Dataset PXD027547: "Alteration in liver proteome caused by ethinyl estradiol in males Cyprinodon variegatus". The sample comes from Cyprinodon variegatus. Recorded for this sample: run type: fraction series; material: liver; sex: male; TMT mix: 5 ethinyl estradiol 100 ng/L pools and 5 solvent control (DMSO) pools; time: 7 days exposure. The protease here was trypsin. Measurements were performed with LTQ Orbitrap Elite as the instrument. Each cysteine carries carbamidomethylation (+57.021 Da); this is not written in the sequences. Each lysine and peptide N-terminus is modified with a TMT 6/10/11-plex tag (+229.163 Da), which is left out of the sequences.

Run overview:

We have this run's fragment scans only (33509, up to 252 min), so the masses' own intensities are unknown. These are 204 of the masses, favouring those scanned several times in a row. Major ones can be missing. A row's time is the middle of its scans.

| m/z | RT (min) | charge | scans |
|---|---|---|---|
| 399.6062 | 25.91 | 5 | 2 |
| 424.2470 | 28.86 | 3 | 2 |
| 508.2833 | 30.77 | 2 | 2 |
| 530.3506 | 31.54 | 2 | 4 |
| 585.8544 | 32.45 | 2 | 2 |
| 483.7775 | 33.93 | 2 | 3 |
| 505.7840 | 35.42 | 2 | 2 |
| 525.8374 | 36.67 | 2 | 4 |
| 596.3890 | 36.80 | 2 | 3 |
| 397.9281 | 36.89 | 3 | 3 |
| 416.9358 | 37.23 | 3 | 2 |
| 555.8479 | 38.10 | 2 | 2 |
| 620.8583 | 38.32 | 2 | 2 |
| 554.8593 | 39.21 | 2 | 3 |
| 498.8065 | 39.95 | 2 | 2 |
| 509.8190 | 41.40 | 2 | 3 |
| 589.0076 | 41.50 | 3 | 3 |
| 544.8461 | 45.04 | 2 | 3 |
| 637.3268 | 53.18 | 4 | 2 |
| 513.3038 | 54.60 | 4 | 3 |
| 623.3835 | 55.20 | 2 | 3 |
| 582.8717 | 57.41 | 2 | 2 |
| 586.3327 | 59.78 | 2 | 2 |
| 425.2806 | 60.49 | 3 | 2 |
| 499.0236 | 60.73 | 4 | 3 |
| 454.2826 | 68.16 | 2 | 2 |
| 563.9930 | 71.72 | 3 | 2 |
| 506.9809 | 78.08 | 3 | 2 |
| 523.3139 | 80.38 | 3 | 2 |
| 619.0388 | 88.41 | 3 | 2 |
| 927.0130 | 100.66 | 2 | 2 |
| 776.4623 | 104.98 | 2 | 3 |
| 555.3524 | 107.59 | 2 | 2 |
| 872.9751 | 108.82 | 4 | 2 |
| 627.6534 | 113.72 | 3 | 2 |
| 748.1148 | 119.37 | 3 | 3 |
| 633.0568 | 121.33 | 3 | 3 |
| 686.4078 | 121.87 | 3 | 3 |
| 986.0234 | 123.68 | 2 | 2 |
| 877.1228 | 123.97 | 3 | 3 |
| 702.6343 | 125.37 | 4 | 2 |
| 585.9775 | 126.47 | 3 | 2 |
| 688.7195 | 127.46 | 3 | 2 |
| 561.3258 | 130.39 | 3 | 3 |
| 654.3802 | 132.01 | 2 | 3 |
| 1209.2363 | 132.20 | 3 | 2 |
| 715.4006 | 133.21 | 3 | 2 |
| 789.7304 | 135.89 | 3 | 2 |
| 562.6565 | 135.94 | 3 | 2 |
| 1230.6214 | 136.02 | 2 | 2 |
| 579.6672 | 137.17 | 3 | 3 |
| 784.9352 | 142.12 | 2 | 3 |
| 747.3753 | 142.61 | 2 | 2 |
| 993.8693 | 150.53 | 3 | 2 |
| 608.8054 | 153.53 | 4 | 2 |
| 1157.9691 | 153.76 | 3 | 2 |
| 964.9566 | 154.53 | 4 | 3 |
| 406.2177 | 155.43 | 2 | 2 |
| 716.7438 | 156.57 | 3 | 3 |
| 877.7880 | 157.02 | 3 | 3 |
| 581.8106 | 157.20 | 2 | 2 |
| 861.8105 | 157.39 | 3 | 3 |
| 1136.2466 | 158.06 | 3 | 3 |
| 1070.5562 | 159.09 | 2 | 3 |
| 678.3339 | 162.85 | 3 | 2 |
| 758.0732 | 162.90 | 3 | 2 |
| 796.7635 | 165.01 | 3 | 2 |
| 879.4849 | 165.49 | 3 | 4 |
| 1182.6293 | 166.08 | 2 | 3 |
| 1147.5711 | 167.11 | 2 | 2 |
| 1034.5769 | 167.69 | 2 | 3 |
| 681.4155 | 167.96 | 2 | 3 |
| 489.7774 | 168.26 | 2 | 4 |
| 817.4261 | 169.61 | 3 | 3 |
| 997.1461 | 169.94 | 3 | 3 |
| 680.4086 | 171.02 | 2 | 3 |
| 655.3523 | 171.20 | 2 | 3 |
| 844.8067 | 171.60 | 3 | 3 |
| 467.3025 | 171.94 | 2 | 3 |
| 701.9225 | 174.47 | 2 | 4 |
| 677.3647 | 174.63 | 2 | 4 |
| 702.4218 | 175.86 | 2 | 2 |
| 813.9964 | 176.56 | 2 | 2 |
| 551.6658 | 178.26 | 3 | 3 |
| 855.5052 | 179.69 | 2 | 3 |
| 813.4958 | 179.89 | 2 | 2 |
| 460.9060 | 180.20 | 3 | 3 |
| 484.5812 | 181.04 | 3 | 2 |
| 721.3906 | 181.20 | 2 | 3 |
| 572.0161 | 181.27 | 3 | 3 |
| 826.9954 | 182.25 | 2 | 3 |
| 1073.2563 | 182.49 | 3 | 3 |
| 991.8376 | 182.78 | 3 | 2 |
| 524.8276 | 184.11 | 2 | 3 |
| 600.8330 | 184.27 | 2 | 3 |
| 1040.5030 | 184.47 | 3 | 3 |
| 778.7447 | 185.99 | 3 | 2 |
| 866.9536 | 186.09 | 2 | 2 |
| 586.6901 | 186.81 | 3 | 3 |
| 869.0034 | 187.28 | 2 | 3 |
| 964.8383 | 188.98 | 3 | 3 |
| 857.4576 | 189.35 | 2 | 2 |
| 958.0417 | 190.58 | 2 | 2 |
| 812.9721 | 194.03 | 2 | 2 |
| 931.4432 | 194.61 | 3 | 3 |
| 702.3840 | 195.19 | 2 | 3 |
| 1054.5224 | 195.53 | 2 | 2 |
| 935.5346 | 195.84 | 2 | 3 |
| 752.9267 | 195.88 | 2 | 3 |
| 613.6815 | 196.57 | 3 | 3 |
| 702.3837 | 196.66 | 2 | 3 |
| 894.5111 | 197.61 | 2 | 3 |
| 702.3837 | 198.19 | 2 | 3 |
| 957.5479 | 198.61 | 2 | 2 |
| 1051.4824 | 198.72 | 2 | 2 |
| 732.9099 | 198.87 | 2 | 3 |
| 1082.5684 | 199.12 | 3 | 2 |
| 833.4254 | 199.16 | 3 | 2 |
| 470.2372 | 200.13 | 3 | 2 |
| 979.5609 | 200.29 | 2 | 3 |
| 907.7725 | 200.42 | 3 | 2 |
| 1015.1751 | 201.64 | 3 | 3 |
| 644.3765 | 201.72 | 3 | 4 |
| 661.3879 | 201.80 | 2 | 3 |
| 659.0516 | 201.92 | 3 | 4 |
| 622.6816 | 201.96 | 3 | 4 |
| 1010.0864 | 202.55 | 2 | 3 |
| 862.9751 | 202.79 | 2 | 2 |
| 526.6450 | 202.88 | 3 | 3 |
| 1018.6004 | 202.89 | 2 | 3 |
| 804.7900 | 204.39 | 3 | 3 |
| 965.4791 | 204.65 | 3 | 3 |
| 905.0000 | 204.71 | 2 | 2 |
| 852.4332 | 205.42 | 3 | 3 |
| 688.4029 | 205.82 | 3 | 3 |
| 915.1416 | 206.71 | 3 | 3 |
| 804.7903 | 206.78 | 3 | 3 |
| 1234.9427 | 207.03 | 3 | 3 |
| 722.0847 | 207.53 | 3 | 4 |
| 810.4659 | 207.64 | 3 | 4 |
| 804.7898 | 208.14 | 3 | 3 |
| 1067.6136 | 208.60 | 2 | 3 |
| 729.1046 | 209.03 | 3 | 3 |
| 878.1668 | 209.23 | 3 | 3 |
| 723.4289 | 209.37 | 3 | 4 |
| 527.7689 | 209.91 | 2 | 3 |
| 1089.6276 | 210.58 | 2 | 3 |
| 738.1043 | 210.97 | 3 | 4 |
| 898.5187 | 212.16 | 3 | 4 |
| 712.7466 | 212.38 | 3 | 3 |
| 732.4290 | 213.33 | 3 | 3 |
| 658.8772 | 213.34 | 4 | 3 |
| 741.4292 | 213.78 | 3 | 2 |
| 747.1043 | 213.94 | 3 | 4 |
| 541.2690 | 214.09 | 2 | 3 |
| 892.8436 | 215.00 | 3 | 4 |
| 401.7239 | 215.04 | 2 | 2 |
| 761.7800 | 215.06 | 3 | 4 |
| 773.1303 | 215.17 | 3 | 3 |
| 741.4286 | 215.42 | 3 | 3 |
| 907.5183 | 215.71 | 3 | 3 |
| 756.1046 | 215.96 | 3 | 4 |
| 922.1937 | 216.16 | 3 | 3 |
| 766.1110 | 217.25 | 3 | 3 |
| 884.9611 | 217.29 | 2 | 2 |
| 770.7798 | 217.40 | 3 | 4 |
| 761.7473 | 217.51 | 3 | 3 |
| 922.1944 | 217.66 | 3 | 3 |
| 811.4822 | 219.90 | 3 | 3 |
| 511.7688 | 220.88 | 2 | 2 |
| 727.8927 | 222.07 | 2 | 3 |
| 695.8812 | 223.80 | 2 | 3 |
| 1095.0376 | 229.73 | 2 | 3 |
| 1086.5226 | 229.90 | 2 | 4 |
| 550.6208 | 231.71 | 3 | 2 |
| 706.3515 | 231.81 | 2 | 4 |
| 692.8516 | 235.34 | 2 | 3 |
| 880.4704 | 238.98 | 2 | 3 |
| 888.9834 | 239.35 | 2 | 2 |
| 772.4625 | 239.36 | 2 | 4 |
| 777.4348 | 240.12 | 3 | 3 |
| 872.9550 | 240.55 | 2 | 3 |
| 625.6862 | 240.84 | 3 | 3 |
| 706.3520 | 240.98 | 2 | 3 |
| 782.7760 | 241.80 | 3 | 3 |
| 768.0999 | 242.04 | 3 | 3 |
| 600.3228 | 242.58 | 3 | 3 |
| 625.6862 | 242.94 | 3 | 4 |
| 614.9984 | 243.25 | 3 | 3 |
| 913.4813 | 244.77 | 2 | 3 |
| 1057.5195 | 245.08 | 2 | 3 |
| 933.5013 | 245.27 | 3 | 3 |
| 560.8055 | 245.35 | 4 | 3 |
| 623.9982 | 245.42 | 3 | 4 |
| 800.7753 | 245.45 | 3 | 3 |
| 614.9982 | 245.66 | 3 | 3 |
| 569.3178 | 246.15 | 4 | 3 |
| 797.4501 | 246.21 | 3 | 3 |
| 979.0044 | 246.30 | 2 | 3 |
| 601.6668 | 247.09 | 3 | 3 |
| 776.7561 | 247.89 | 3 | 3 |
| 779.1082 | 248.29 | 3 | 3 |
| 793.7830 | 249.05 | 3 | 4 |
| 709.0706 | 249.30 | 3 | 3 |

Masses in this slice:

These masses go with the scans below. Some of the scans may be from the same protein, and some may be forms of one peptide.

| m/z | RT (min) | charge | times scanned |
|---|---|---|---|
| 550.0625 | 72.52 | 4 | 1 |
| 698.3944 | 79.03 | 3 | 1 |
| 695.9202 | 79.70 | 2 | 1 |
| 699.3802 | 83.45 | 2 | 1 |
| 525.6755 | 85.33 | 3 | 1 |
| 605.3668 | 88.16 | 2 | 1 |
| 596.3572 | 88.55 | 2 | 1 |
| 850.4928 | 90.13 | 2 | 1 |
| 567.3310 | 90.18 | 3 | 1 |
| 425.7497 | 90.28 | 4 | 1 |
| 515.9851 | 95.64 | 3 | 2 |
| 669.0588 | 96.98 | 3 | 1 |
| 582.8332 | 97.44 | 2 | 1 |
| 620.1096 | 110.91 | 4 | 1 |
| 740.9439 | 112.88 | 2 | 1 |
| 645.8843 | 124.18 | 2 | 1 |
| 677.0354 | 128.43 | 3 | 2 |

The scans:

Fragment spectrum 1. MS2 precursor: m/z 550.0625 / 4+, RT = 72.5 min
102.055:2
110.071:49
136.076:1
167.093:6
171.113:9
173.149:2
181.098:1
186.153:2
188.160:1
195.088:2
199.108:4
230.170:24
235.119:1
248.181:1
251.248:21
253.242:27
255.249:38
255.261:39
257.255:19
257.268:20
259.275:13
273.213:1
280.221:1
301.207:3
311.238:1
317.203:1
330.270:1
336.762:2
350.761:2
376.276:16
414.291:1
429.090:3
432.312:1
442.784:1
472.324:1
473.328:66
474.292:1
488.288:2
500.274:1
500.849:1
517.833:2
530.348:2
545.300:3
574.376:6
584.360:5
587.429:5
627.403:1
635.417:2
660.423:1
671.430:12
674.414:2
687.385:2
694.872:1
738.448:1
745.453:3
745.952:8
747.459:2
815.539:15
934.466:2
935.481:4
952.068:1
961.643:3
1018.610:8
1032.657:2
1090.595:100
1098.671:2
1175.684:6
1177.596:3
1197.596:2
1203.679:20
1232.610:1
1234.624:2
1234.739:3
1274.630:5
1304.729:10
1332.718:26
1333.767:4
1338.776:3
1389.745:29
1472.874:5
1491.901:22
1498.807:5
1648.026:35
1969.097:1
Identified fragments: 1090.60 [b5+], 473.33 [y2+], 110.07 [immonium H], 1389.75 [b8+], 1332.72 [b7+], 230.17 [whole tag], 1203.68 [b6+], 376.28 [y1+], 815.54 [b3+], 671.43 [y4+], 1304.73 [a7+], 171.11 [PT-CO internal], 167.09 [GH-CO internal], 1175.68 [a6+], 574.38 [y3+], 587.43 [b1+], 199.11 [PT internal], 195.09 [GH internal], 488.29 [b4++], 350.76 [b2++], 102.06 [immonium E], 181.10 [PT-H2O internal], 235.12 [HP internal]
ID: KIDCDLEGHPTPK
ID confidence: firm

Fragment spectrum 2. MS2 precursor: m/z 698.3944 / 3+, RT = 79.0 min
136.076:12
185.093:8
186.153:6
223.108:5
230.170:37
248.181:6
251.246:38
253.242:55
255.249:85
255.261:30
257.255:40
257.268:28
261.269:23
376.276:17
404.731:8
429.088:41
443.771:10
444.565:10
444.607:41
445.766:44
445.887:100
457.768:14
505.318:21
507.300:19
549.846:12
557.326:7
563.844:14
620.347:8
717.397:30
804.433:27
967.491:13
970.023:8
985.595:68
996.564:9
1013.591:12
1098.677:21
Identified fragments: 985.60 [a8+], 230.17 [whole tag], 717.40 [y4+], 804.43 [y5+], 505.32 [y2+], 507.30 [b8++], 376.28 [y1+], 563.84 [b9++], 457.77 [b7++], 967.49 [y6+], 136.08 [immonium Y], 1013.59 [b8+], 996.56 [b8-NH3+], 620.35 [y3+], 557.33 [b3-NH3+]
ID: TSRPATAVIYSPDEK
ID confidence: firm

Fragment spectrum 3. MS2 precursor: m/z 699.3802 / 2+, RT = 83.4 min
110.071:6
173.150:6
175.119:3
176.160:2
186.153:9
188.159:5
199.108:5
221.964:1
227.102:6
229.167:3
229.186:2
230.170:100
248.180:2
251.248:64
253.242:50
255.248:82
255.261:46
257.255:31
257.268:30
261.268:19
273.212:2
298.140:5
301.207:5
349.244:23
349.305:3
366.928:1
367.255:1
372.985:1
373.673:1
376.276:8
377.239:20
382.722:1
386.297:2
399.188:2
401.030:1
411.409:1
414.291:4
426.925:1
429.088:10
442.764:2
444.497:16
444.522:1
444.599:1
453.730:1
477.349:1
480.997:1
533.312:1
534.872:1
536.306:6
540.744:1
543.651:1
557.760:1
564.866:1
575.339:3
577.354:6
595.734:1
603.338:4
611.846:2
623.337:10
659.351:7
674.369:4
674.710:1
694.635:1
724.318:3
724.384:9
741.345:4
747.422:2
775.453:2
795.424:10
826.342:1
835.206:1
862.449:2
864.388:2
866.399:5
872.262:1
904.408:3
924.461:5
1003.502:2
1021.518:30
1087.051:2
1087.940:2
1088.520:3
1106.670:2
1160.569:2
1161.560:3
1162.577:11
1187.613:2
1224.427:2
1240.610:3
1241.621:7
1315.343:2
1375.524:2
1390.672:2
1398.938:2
Identified fragments: 230.17 [whole tag], 1021.52 [y7+], 349.24 [a1+], 377.24 [b1+], 623.34 [y3+], 795.42 [y5+], 724.38 [y4+], 376.28 [y1+], 536.31 [y2+], 924.46 [y6+], 603.34 [b3+], 674.37 [b4+], 575.34 [a3+], 1003.50 [y7-H2O+], 862.45 [b6+], 453.73 [y6-H2O++]
ID: FPEATSCK
ID confidence: firm

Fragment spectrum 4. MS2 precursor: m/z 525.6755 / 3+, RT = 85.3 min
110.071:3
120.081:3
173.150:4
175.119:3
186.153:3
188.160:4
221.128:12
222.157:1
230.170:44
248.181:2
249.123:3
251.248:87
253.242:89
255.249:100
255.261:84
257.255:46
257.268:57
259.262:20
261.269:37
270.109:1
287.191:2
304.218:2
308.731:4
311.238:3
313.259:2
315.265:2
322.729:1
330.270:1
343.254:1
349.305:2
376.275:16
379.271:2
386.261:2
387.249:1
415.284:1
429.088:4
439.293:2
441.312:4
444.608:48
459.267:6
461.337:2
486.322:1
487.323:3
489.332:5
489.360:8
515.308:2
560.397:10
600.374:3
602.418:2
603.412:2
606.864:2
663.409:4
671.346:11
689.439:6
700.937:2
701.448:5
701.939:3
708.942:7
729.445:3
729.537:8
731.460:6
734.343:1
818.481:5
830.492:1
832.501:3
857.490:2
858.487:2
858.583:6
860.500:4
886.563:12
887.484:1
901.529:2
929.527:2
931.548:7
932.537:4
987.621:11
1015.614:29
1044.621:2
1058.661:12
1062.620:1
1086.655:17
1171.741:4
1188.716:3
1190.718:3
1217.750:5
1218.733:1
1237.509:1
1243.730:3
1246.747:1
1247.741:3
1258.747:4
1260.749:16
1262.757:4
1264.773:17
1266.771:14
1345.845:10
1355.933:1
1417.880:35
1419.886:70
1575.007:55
Identified fragments: 1575.01 [prec+], 230.17 [whole tag], 1015.61 [b5+], 1086.66 [b6+], 376.28 [y1+], 1058.66 [a6+], 987.62 [a5+], 560.40 [y3+], 489.36 [y2+], 729.54 [a3+], 689.44 [y4+], 818.48 [y5+], 600.37 [b7++], 287.19 [b1+], 379.27 [b3++], 322.73 [b2++]
ID: GKLEEALK
ID confidence: good

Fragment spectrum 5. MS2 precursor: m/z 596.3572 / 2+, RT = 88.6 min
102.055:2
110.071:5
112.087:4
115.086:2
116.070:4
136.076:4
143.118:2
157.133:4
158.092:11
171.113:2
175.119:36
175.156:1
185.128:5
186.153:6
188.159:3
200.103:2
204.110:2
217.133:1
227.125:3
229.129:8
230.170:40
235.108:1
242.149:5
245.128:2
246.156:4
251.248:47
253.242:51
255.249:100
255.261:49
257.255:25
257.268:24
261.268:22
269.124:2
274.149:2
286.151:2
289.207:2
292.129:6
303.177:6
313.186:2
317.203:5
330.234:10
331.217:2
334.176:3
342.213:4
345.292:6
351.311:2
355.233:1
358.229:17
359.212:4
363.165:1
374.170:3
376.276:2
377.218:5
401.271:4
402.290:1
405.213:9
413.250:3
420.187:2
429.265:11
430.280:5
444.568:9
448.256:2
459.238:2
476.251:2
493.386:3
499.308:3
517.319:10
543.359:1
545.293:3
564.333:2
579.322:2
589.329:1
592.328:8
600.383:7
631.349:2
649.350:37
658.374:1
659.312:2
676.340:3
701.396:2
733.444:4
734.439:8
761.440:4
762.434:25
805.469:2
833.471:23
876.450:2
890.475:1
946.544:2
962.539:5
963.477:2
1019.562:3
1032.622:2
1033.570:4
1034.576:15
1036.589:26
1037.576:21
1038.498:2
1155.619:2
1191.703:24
Identified fragments: 230.17 [whole tag], 649.35 [b4+], 175.12 [y1+], 762.43 [b5+], 1191.70 [prec+], 833.47 [b6+], 358.23 [b1+], 158.09 [y1-NH3+], 429.27 [b2+], 330.23 [a1+], 405.21 [AYGI internal], 734.44 [a5+], 592.33 [b3+], 229.13 [y2-NH3+], 600.38 [y6+], 292.13 [AYG internal], 430.28 [y4+], 242.15 [GIA internal], 112.09 [immonium R-NH3], 246.16 [y2+], 342.21 [y3-NH3+], 136.08 [immonium Y], 401.27 [a2+], 334.18 [YGI internal], 413.25 [y4-NH3+], 564.33 [a3+], 543.36 [y5+], 355.23 [GIAL internal]
ID: QAYGIALAR
ID confidence: firm

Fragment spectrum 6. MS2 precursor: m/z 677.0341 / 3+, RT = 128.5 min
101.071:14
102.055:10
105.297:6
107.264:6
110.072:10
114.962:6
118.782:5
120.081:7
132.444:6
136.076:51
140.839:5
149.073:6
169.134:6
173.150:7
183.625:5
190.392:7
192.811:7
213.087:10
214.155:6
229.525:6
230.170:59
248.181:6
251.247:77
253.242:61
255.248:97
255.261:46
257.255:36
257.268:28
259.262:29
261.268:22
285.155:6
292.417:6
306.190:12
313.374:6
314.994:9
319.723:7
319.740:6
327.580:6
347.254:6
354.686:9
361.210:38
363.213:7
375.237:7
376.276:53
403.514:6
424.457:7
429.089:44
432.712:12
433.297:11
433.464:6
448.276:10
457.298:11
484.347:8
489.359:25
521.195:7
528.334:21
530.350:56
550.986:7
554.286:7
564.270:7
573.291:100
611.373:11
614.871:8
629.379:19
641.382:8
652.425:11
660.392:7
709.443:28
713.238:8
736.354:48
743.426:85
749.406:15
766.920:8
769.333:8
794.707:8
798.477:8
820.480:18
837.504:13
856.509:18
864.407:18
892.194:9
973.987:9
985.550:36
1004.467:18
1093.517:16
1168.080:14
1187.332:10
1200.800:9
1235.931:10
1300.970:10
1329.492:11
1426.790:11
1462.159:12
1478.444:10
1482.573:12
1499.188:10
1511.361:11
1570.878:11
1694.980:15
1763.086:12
Identified fragments: 573.29 [b3+], 230.17 [whole tag], 376.28 [y1+], 136.08 [immonium Y], 736.35 [b4+], 361.21 [b1+], 709.44 [y4+], 489.36 [y2+], 820.48 [y5-NH3+], 1004.47 [b7-H2O+], 864.41 [b5+], 1093.52 [b8+], 101.07 [immonium Q], 837.50 [y5+], 652.43 [y3+], 285.16 [VQG internal]
ID: MPDYQASAVQGYLK
ID confidence: firm
Likely co-fragmented peptide: LNATNIELATVEPGK, charge 3, m/z 676.73; its peaks: 433.30 [y2+], 457.30 [b2+], 528.33 [b3+], 530.35 [y3+], 629.38 [b4+], 743.43 [b5+], 856.51 [b6+], 985.55 [b7+]

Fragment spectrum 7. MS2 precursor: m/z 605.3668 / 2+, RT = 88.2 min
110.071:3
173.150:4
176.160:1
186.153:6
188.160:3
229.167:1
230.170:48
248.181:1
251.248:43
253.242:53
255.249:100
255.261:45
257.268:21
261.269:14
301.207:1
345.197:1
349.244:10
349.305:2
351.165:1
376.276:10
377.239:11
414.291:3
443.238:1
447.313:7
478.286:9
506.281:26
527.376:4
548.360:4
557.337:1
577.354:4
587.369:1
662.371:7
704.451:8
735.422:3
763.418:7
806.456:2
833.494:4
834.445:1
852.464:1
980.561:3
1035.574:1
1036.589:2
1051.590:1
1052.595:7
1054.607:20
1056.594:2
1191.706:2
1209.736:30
Identified fragments: 230.17 [whole tag], 506.28 [b2+], 377.24 [b1+], 376.28 [y1+], 349.24 [a1+], 478.29 [a2+], 704.45 [y5+], 447.31 [y2+], 763.42 [b5+], 662.37 [b4+], 577.35 [a3+], 833.49 [y6+], 548.36 [y3+], 735.42 [a5+], 587.37 [y4-H2O+]
ID: FEVGTAK
ID confidence: fair

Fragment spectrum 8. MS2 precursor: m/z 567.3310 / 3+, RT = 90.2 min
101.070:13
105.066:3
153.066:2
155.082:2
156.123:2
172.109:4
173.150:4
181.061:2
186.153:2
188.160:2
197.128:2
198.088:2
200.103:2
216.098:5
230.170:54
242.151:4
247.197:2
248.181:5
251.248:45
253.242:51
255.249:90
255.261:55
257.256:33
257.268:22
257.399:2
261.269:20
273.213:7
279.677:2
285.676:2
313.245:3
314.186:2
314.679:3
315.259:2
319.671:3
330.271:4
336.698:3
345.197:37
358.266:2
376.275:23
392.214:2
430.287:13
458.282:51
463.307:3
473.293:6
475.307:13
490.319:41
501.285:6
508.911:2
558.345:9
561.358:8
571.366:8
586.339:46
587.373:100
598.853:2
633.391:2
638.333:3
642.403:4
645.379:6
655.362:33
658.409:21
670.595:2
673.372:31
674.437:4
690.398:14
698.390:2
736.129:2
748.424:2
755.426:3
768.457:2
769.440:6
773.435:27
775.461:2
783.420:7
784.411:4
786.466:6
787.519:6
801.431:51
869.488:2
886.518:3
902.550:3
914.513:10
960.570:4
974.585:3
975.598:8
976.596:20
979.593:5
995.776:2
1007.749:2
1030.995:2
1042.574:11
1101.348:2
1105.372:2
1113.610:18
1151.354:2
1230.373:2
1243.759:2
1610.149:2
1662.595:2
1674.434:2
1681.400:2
Identified fragments: 587.37 [y3+], 230.17 [whole tag], 458.28 [b2+], 801.43 [b5+], 586.34 [b3+], 490.32 [y2+], 345.20 [b1+], 655.36 [b4-H2O+], 673.37 [b4+], 773.44 [a5+], 376.28 [y1+], 658.41 [y4+], 1113.61 [b8+], 101.07 [immonium Q], 430.29 [a2+], 1042.57 [b7+], 914.51 [b6+], 558.35 [a3+], 783.42 [b5-H2O+], 769.44 [y5-NH3+], 786.47 [y5+], 645.38 [a4+], 473.29 [y2-NH3+], 216.10 [QS internal], 784.41 [b5-NH3+], 242.15 [LQ internal], 172.11 [QA-CO internal], 886.52 [a6+], 285.68 [y3-NH3++], 200.10 [QA internal], 198.09 [QS-H2O internal], 358.27 [y1-H2O+]
ID: DLQSQIQAPNK
ID confidence: firm

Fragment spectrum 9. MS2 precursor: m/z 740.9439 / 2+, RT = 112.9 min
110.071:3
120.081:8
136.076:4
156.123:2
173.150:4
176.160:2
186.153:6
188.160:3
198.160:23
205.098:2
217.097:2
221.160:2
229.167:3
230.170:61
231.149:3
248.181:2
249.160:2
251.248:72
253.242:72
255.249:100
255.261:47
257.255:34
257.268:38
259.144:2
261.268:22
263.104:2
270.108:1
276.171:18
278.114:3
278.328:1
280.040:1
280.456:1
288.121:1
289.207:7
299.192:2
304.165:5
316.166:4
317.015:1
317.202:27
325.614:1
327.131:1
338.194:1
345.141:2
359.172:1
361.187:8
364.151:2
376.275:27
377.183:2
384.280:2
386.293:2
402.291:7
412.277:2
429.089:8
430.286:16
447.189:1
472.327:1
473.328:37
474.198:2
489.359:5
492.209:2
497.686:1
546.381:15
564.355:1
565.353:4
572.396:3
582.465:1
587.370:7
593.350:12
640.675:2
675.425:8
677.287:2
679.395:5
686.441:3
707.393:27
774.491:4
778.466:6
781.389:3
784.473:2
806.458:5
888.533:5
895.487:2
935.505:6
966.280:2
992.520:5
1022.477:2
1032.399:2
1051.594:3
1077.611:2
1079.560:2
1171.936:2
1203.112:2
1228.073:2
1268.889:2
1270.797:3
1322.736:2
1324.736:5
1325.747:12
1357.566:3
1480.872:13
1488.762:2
Identified fragments: 230.17 [whole tag], 376.28 [y1+], 317.20 [b1+], 707.39 [b4+], 430.29 [b2+], 546.38 [y3+], 1480.87 [prec+], 593.35 [b3+], 675.43 [y4+], 402.29 [a2+], 289.21 [a1+], 778.47 [a5+], 935.51 [b6+], 489.36 [y2+], 806.46 [b5+], 679.40 [a4+], 992.52 [b7+], 888.53 [y6+], 136.08 [immonium Y], 774.49 [y5+], 565.35 [a3+], 1051.59 [y7+], 412.28 [b2-H2O+], 377.18 [YNV internal], 472.33 [y2-NH3+]
ID: SLYNVEGLK
ID confidence: firm

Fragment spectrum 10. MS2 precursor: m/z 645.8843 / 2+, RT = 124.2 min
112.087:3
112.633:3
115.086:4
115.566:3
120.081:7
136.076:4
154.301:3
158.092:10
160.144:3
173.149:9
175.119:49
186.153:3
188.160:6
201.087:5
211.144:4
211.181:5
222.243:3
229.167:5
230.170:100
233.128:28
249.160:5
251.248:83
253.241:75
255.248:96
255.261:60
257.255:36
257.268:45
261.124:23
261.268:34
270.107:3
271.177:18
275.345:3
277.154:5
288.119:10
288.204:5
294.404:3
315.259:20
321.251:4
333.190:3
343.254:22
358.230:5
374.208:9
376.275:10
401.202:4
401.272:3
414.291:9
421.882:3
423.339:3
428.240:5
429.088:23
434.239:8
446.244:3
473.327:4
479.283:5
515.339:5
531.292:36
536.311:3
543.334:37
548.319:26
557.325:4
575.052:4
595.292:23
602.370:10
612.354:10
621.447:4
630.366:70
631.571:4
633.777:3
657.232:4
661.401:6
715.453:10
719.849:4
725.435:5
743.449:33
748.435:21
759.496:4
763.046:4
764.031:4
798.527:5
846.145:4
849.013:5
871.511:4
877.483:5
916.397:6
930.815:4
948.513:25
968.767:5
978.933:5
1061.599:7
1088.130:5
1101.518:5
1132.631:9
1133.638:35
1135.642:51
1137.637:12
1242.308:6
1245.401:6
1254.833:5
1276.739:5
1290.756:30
Identified fragments: 230.17 [whole tag], 630.37 [b4+], 175.12 [y1+], 543.33 [b3+], 531.29 [y4-NH3+], 743.45 [b5+], 1290.76 [prec+], 548.32 [y4+], 948.51 [y8+], 343.25 [b1+], 748.44 [y6+], 315.26 [a1+], 271.18 [y2-NH3+], 288.12 [AES internal], 612.35 [b4-H2O+], 602.37 [a4+], 158.09 [y1-NH3+], 715.45 [a5+], 374.21 [IPY internal], 414.29 [b2+], 434.24 [y3-NH3+], 661.40 [y5+], 877.48 [y7+], 288.20 [y2+], 725.44 [b5-H2O+], 515.34 [a3+], 136.08 [immonium Y], 401.20 [AESI internal], 270.11 [AES-H2O internal], 112.09 [immonium R-NH3]
ID: IAESIPYLR
ID confidence: firm

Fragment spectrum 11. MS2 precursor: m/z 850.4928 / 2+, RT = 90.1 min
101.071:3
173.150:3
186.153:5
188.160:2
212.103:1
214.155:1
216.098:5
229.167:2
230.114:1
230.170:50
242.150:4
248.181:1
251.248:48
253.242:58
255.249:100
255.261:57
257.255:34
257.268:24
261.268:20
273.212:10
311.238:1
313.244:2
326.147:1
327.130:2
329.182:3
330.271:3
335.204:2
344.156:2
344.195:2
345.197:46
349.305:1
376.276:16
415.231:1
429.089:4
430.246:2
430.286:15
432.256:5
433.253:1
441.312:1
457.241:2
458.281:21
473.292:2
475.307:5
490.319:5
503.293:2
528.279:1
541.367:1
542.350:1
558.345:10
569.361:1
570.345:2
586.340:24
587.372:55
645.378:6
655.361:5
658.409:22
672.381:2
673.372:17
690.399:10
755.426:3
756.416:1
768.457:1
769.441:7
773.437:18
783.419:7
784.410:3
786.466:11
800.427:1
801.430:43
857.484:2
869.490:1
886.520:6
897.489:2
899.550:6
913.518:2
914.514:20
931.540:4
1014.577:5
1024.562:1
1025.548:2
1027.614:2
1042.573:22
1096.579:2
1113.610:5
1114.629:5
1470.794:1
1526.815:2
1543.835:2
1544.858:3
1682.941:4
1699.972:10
The same neutral mass as scan 8, in a different charge state and at about the same time. Shared peaks include scan 8's b6+, b7+, b8+, y1+, y2+, y3+, y4+ and y5+.
Identified fragments: 587.37 [y3+], 230.17 [whole tag], 345.20 [b1+], 801.43 [b5+], 586.34 [b3+], 658.41 [y4+], 1042.57 [b7+], 458.28 [b2+], 914.51 [b6+], 773.44 [a5+], 673.37 [b4+], 376.28 [y1+], 430.29 [a2+], 786.47 [y5+], 558.35 [a3+], 1699.97 [prec+], 769.44 [y5-NH3+], 783.42 [b5-H2O+], 886.52 [a6+], 899.55 [y6+], 645.38 [a4+], 1113.61 [b8+], 216.10 [QS internal], 490.32 [y2+], 1014.58 [a7+], 655.36 [b4-H2O+], 242.15 [LQ internal], 784.41 [b5-NH3+], 101.07 [immonium Q], 329.18 [LQS internal], 1025.55 [b7-NH3+], 473.29 [y2-NH3+], 897.49 [b6-NH3+], 457.24 [LQSQ internal], 1096.58 [b8-NH3+], 344.16 [QSQ internal], 570.35 [y3-NH3+], 1027.61 [y7+], 212.10 [PN internal], 214.16 [LQ-CO internal], 1024.56 [b7-H2O+], 326.15 [QSQ-H2O internal], 569.36 [y3-H2O+]
ID: DLQSQIQAPNK
ID confidence: firm

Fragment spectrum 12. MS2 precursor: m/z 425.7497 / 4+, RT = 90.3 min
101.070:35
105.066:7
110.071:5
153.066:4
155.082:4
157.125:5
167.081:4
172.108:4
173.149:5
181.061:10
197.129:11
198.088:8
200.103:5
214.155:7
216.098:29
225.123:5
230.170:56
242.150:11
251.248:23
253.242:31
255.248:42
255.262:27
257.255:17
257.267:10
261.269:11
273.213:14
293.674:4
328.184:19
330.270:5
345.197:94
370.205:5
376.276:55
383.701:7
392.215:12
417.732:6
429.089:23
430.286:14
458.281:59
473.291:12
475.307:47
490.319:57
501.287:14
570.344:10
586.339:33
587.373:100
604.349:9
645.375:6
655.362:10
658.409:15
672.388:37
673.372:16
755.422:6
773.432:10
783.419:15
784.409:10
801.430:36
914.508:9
The same neutral mass as scan 11, in a different charge state and at about the same time. Shared peaks include scan 11's b3+, b4+, b5+, b6+, y1+, y2+, y3+ and y4+.
Identified fragments: 587.37 [y3+], 345.20 [b1+], 458.28 [b2+], 490.32 [y2+], 230.17 [whole tag], 376.28 [y1+], 801.43 [b5+], 101.07 [immonium Q], 586.34 [b3+], 216.10 [QS internal], 673.37 [b4+], 658.41 [y4+], 783.42 [b5-H2O+], 430.29 [a2+], 473.29 [y2-NH3+], 242.15 [LQ internal], 773.43 [a5+], 784.41 [b5-NH3+], 655.36 [b4-H2O+], 570.34 [y3-NH3+], 914.51 [b6+], 198.09 [QS-H2O internal], 214.16 [LQ-CO internal], 645.38 [a4+], 200.10 [QA internal], 370.21 [QIQ internal], 172.11 [QA-CO internal]
ID: DLQSQIQAPNK
ID confidence: firm

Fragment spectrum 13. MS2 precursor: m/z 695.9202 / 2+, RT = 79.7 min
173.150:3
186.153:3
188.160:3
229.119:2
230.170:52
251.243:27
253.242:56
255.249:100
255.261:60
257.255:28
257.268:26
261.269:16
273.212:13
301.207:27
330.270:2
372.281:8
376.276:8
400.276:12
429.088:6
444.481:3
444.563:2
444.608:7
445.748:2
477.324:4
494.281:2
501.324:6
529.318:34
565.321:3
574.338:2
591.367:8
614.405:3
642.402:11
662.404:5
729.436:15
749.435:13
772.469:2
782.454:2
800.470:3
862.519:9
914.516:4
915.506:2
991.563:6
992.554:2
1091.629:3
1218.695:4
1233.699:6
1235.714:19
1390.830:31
Identified fragments: 230.17 [whole tag], 529.32 [b3+], 1390.83 [prec+], 301.21 [b1+], 729.44 [b5+], 749.44 [y5+], 273.21 [a1+], 400.28 [b2+], 642.40 [b4+], 862.52 [y6+], 591.37 [y3+], 376.28 [y1+], 372.28 [a2+], 501.32 [a3+], 991.56 [y7+], 662.40 [y4+], 477.32 [y2+], 914.52 [b7+], 800.47 [b6+], 614.41 [a4+], 782.45 [b6-H2O+], 574.34 [y3-NH3+]
ID: AVELSANTK
ID confidence: firm

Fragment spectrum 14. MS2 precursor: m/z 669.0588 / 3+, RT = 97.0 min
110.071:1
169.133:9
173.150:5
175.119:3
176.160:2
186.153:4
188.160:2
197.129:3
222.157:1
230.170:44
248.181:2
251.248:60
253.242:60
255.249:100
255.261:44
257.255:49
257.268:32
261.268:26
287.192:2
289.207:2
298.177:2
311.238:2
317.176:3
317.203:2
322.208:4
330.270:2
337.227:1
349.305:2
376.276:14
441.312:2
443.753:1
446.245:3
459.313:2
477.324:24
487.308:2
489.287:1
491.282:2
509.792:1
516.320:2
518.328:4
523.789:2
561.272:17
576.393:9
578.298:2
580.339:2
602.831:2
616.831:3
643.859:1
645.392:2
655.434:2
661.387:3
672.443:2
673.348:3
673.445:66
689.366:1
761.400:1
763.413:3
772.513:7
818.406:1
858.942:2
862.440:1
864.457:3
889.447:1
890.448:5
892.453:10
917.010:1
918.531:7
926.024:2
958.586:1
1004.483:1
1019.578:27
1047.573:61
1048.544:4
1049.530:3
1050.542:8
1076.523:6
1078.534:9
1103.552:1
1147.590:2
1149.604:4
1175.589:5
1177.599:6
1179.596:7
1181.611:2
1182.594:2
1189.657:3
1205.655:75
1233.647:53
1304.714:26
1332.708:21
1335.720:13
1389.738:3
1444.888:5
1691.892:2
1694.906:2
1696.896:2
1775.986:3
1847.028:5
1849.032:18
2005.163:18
Identified fragments: 1205.66 [a6+], 673.45 [y4+], 1047.57 [b5+], 1233.65 [b6+], 230.17 [whole tag], 1019.58 [a5+], 477.32 [y2+], 2005.16 [prec+], 561.27 [b3+], 376.28 [y1+], 576.39 [y3+], 772.51 [y5+], 918.53 [b4+], 1444.89 [y8+], 446.25 [b2+], 298.18 [PVT internal], 317.20 [b1+], 459.31 [y2-H2O+], 655.43 [y4-H2O+], 289.21 [a1+], 958.59 [y6+], 337.23 [y4++]
ID: SEDKEWVPVTK
ID confidence: firm

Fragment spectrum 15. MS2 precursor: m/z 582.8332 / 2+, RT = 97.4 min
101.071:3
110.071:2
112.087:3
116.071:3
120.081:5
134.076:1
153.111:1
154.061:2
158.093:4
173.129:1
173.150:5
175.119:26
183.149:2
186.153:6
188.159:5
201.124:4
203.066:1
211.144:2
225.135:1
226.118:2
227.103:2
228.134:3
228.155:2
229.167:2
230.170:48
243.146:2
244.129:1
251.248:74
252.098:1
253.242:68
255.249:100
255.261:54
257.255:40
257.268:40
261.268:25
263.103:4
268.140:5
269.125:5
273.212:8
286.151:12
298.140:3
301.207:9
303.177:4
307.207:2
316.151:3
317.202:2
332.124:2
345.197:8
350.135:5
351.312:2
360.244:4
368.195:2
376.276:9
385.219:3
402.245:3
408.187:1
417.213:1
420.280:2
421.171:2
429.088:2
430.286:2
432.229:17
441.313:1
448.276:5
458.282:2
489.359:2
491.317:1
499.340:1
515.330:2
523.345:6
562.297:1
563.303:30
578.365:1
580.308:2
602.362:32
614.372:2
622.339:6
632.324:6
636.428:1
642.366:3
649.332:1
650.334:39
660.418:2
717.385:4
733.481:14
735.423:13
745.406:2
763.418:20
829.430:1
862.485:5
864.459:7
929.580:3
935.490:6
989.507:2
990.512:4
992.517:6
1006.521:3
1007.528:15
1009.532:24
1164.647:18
Identified fragments: 230.17 [whole tag], 650.33 [b4+], 602.36 [y5+], 563.30 [b3+], 175.12 [y1+], 763.42 [b5+], 735.42 [a5+], 286.15 [y2-NH3+], 301.21 [b1+], 273.21 [a1+], 864.46 [y7+], 632.32 [b4-H2O+], 622.34 [a4+], 448.28 [b2+], 120.08 [immonium F], 862.49 [b6+], 350.14 [FDS internal], 303.18 [y2+], 158.09 [y1-NH3+], 717.39 [y6+], 385.22 [y3-NH3+], 101.07 [immonium Q], 316.15 [DSL internal], 112.09 [immonium R-NH3], 402.25 [y3+], 298.14 [DSL-H2O internal], 332.12 [FDS-H2O internal], 745.41 [b5-H2O+], 420.28 [a2+], 515.33 [y4+]
ID: AFDSLVQR
ID confidence: firm

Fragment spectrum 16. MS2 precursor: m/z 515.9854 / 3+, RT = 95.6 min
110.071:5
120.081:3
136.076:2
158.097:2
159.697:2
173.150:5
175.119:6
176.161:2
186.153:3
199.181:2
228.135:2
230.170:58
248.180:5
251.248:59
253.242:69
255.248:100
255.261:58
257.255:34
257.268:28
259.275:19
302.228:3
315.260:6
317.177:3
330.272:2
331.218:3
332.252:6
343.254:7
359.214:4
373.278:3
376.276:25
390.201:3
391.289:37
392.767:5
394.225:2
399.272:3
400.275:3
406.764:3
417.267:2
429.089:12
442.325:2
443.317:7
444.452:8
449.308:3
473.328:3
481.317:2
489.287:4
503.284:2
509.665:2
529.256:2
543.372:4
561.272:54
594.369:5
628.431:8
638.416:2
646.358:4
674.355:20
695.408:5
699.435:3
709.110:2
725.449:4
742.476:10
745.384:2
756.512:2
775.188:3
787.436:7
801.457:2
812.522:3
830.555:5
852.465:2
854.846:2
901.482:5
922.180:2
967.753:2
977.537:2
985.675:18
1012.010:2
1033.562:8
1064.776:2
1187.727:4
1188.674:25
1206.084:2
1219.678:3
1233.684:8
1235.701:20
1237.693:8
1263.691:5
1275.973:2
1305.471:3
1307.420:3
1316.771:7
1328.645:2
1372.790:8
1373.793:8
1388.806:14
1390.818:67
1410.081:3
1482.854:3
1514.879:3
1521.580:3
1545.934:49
Identified fragments: 230.17 [whole tag], 561.27 [b3+], 1545.93 [prec+], 376.28 [y1+], 674.36 [b4+], 985.68 [y6+], 742.48 [y4-NH3+], 628.43 [y3-NH3+], 787.44 [b5+], 594.37 [y8++], 901.48 [b6+], 1187.73 [y8+], 359.21 [b1+], 646.36 [a4+], 331.22 [a1+]
ID: ESDLLNLRK
ID confidence: firm

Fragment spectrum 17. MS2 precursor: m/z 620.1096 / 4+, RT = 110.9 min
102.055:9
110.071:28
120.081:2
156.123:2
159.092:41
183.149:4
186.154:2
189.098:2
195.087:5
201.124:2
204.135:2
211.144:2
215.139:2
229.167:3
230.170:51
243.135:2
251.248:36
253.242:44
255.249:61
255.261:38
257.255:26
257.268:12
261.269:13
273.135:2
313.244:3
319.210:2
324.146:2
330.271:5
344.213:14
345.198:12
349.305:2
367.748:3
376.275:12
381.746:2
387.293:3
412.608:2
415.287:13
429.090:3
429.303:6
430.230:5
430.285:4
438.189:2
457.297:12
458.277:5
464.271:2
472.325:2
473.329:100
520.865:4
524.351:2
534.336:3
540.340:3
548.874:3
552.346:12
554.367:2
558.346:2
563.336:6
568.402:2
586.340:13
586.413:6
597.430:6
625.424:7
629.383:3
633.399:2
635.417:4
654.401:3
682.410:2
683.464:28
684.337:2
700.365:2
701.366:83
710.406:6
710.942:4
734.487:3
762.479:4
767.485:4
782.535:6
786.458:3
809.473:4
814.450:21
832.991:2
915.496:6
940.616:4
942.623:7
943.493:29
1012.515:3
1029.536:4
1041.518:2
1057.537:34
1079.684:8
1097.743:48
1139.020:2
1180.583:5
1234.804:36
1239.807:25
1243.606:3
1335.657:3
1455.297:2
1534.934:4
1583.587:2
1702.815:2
Identified fragments: 473.33 [y2+], 701.37 [b4+], 230.17 [whole tag], 1097.74 [y6+], 159.09 [immonium W], 1234.80 [y7+], 1057.54 [b7+], 943.49 [b6+], 683.46 [y4+], 110.07 [immonium H], 814.45 [b5+], 344.21 [b1+], 586.34 [b3+], 415.29 [GK internal], 552.35 [HGK internal], 376.28 [y1+], 457.30 [b2+], 102.06 [immonium E], 625.42 [GKPI internal], 429.30 [a2+], 586.41 [y3+], 915.50 [a6+], 195.09 [HG internal], 1534.93 [y9+], 520.87 [y5++], 183.15 [PI-CO internal], 1029.54 [a7+], 710.94 [y8++], 387.29 [GK-CO internal], 1243.61 [b8+], 786.46 [a5+], 684.34 [b4-NH3+], 243.14 [IE internal], 568.40 [y3-H2O+], 324.15 [WH internal], 211.14 [PI internal], 558.35 [a3+], 438.19 [NWH internal], 215.14 [IE-CO internal]
ID: NIEDLENWHGKPIPK
ID confidence: firm

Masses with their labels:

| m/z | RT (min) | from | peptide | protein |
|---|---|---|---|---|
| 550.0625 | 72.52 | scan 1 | KIDCDLEGHPTPK | Transketolase (A0A3Q2CQS2) |
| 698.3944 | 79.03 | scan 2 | TSRPATAVIYSPDEK | Transketolase (A0A3Q2CQS2) |
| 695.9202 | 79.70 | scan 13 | AVELSANTK | Transketolase (A0A3Q2CQS2) |
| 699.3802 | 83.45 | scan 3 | FPEATSCK | Un-named hu7910 (A0A3Q2CVJ3) |
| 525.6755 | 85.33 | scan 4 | GKLEEALK | Un-named hu7910 (A0A3Q2CVJ3) |
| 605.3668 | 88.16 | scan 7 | FEVGTAK (uncertain) | Transketolase (A0A3Q2CQS2), if the peptide is right |
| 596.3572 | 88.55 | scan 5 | QAYGIALAR | Transketolase (A0A3Q2CQS2) |
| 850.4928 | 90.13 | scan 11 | DLQSQIQAPNK | Transketolase (A0A3Q2CQS2) |
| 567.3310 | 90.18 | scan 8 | DLQSQIQAPNK | Transketolase (A0A3Q2CQS2) |
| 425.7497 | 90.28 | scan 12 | DLQSQIQAPNK | Transketolase (A0A3Q2CQS2) |
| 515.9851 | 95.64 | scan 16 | ESDLLNLRK | Transketolase (A0A3Q2CQS2) |
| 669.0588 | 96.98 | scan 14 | SEDKEWVPVTK | Small ribosomal subunit protein uS5 (A0A3Q2G9R7) |
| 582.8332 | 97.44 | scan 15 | AFDSLVQR | Un-named hu7910 (A0A3Q2CVJ3) |
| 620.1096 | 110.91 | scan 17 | NIEDLENWHGKPIPK | Transketolase (A0A3Q2CQS2) |
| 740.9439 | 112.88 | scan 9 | SLYNVEGLK | Un-named hu7910 (A0A3Q2CVJ3) |
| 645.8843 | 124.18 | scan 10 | IAESIPYLR | Un-named hu7910 (A0A3Q2CVJ3) |
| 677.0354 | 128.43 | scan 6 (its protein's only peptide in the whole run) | MPDYQASAVQGYLK | Tripeptidyl-peptidase 1 (A0A3Q2CT23) (rests on one peptide) |

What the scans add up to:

- Scans 1, 2, 5, 8, 11, 12, 13, 16 and 17: 7 peptides of Transketolase (A0A3Q2CQS2). These scans cover residues 94-114, 253-267, 276-286, 323-331, 461-469 and 476-490 of its 626 residues. Scan 7 may belong here too.
- Scans 3, 4, 9, 10 and 15: 5 peptides of Un-named hu7910 (A0A3Q2CVJ3). These scans cover residues 86-101, 235-243, 294-302 and 385-392 of its 489 residues.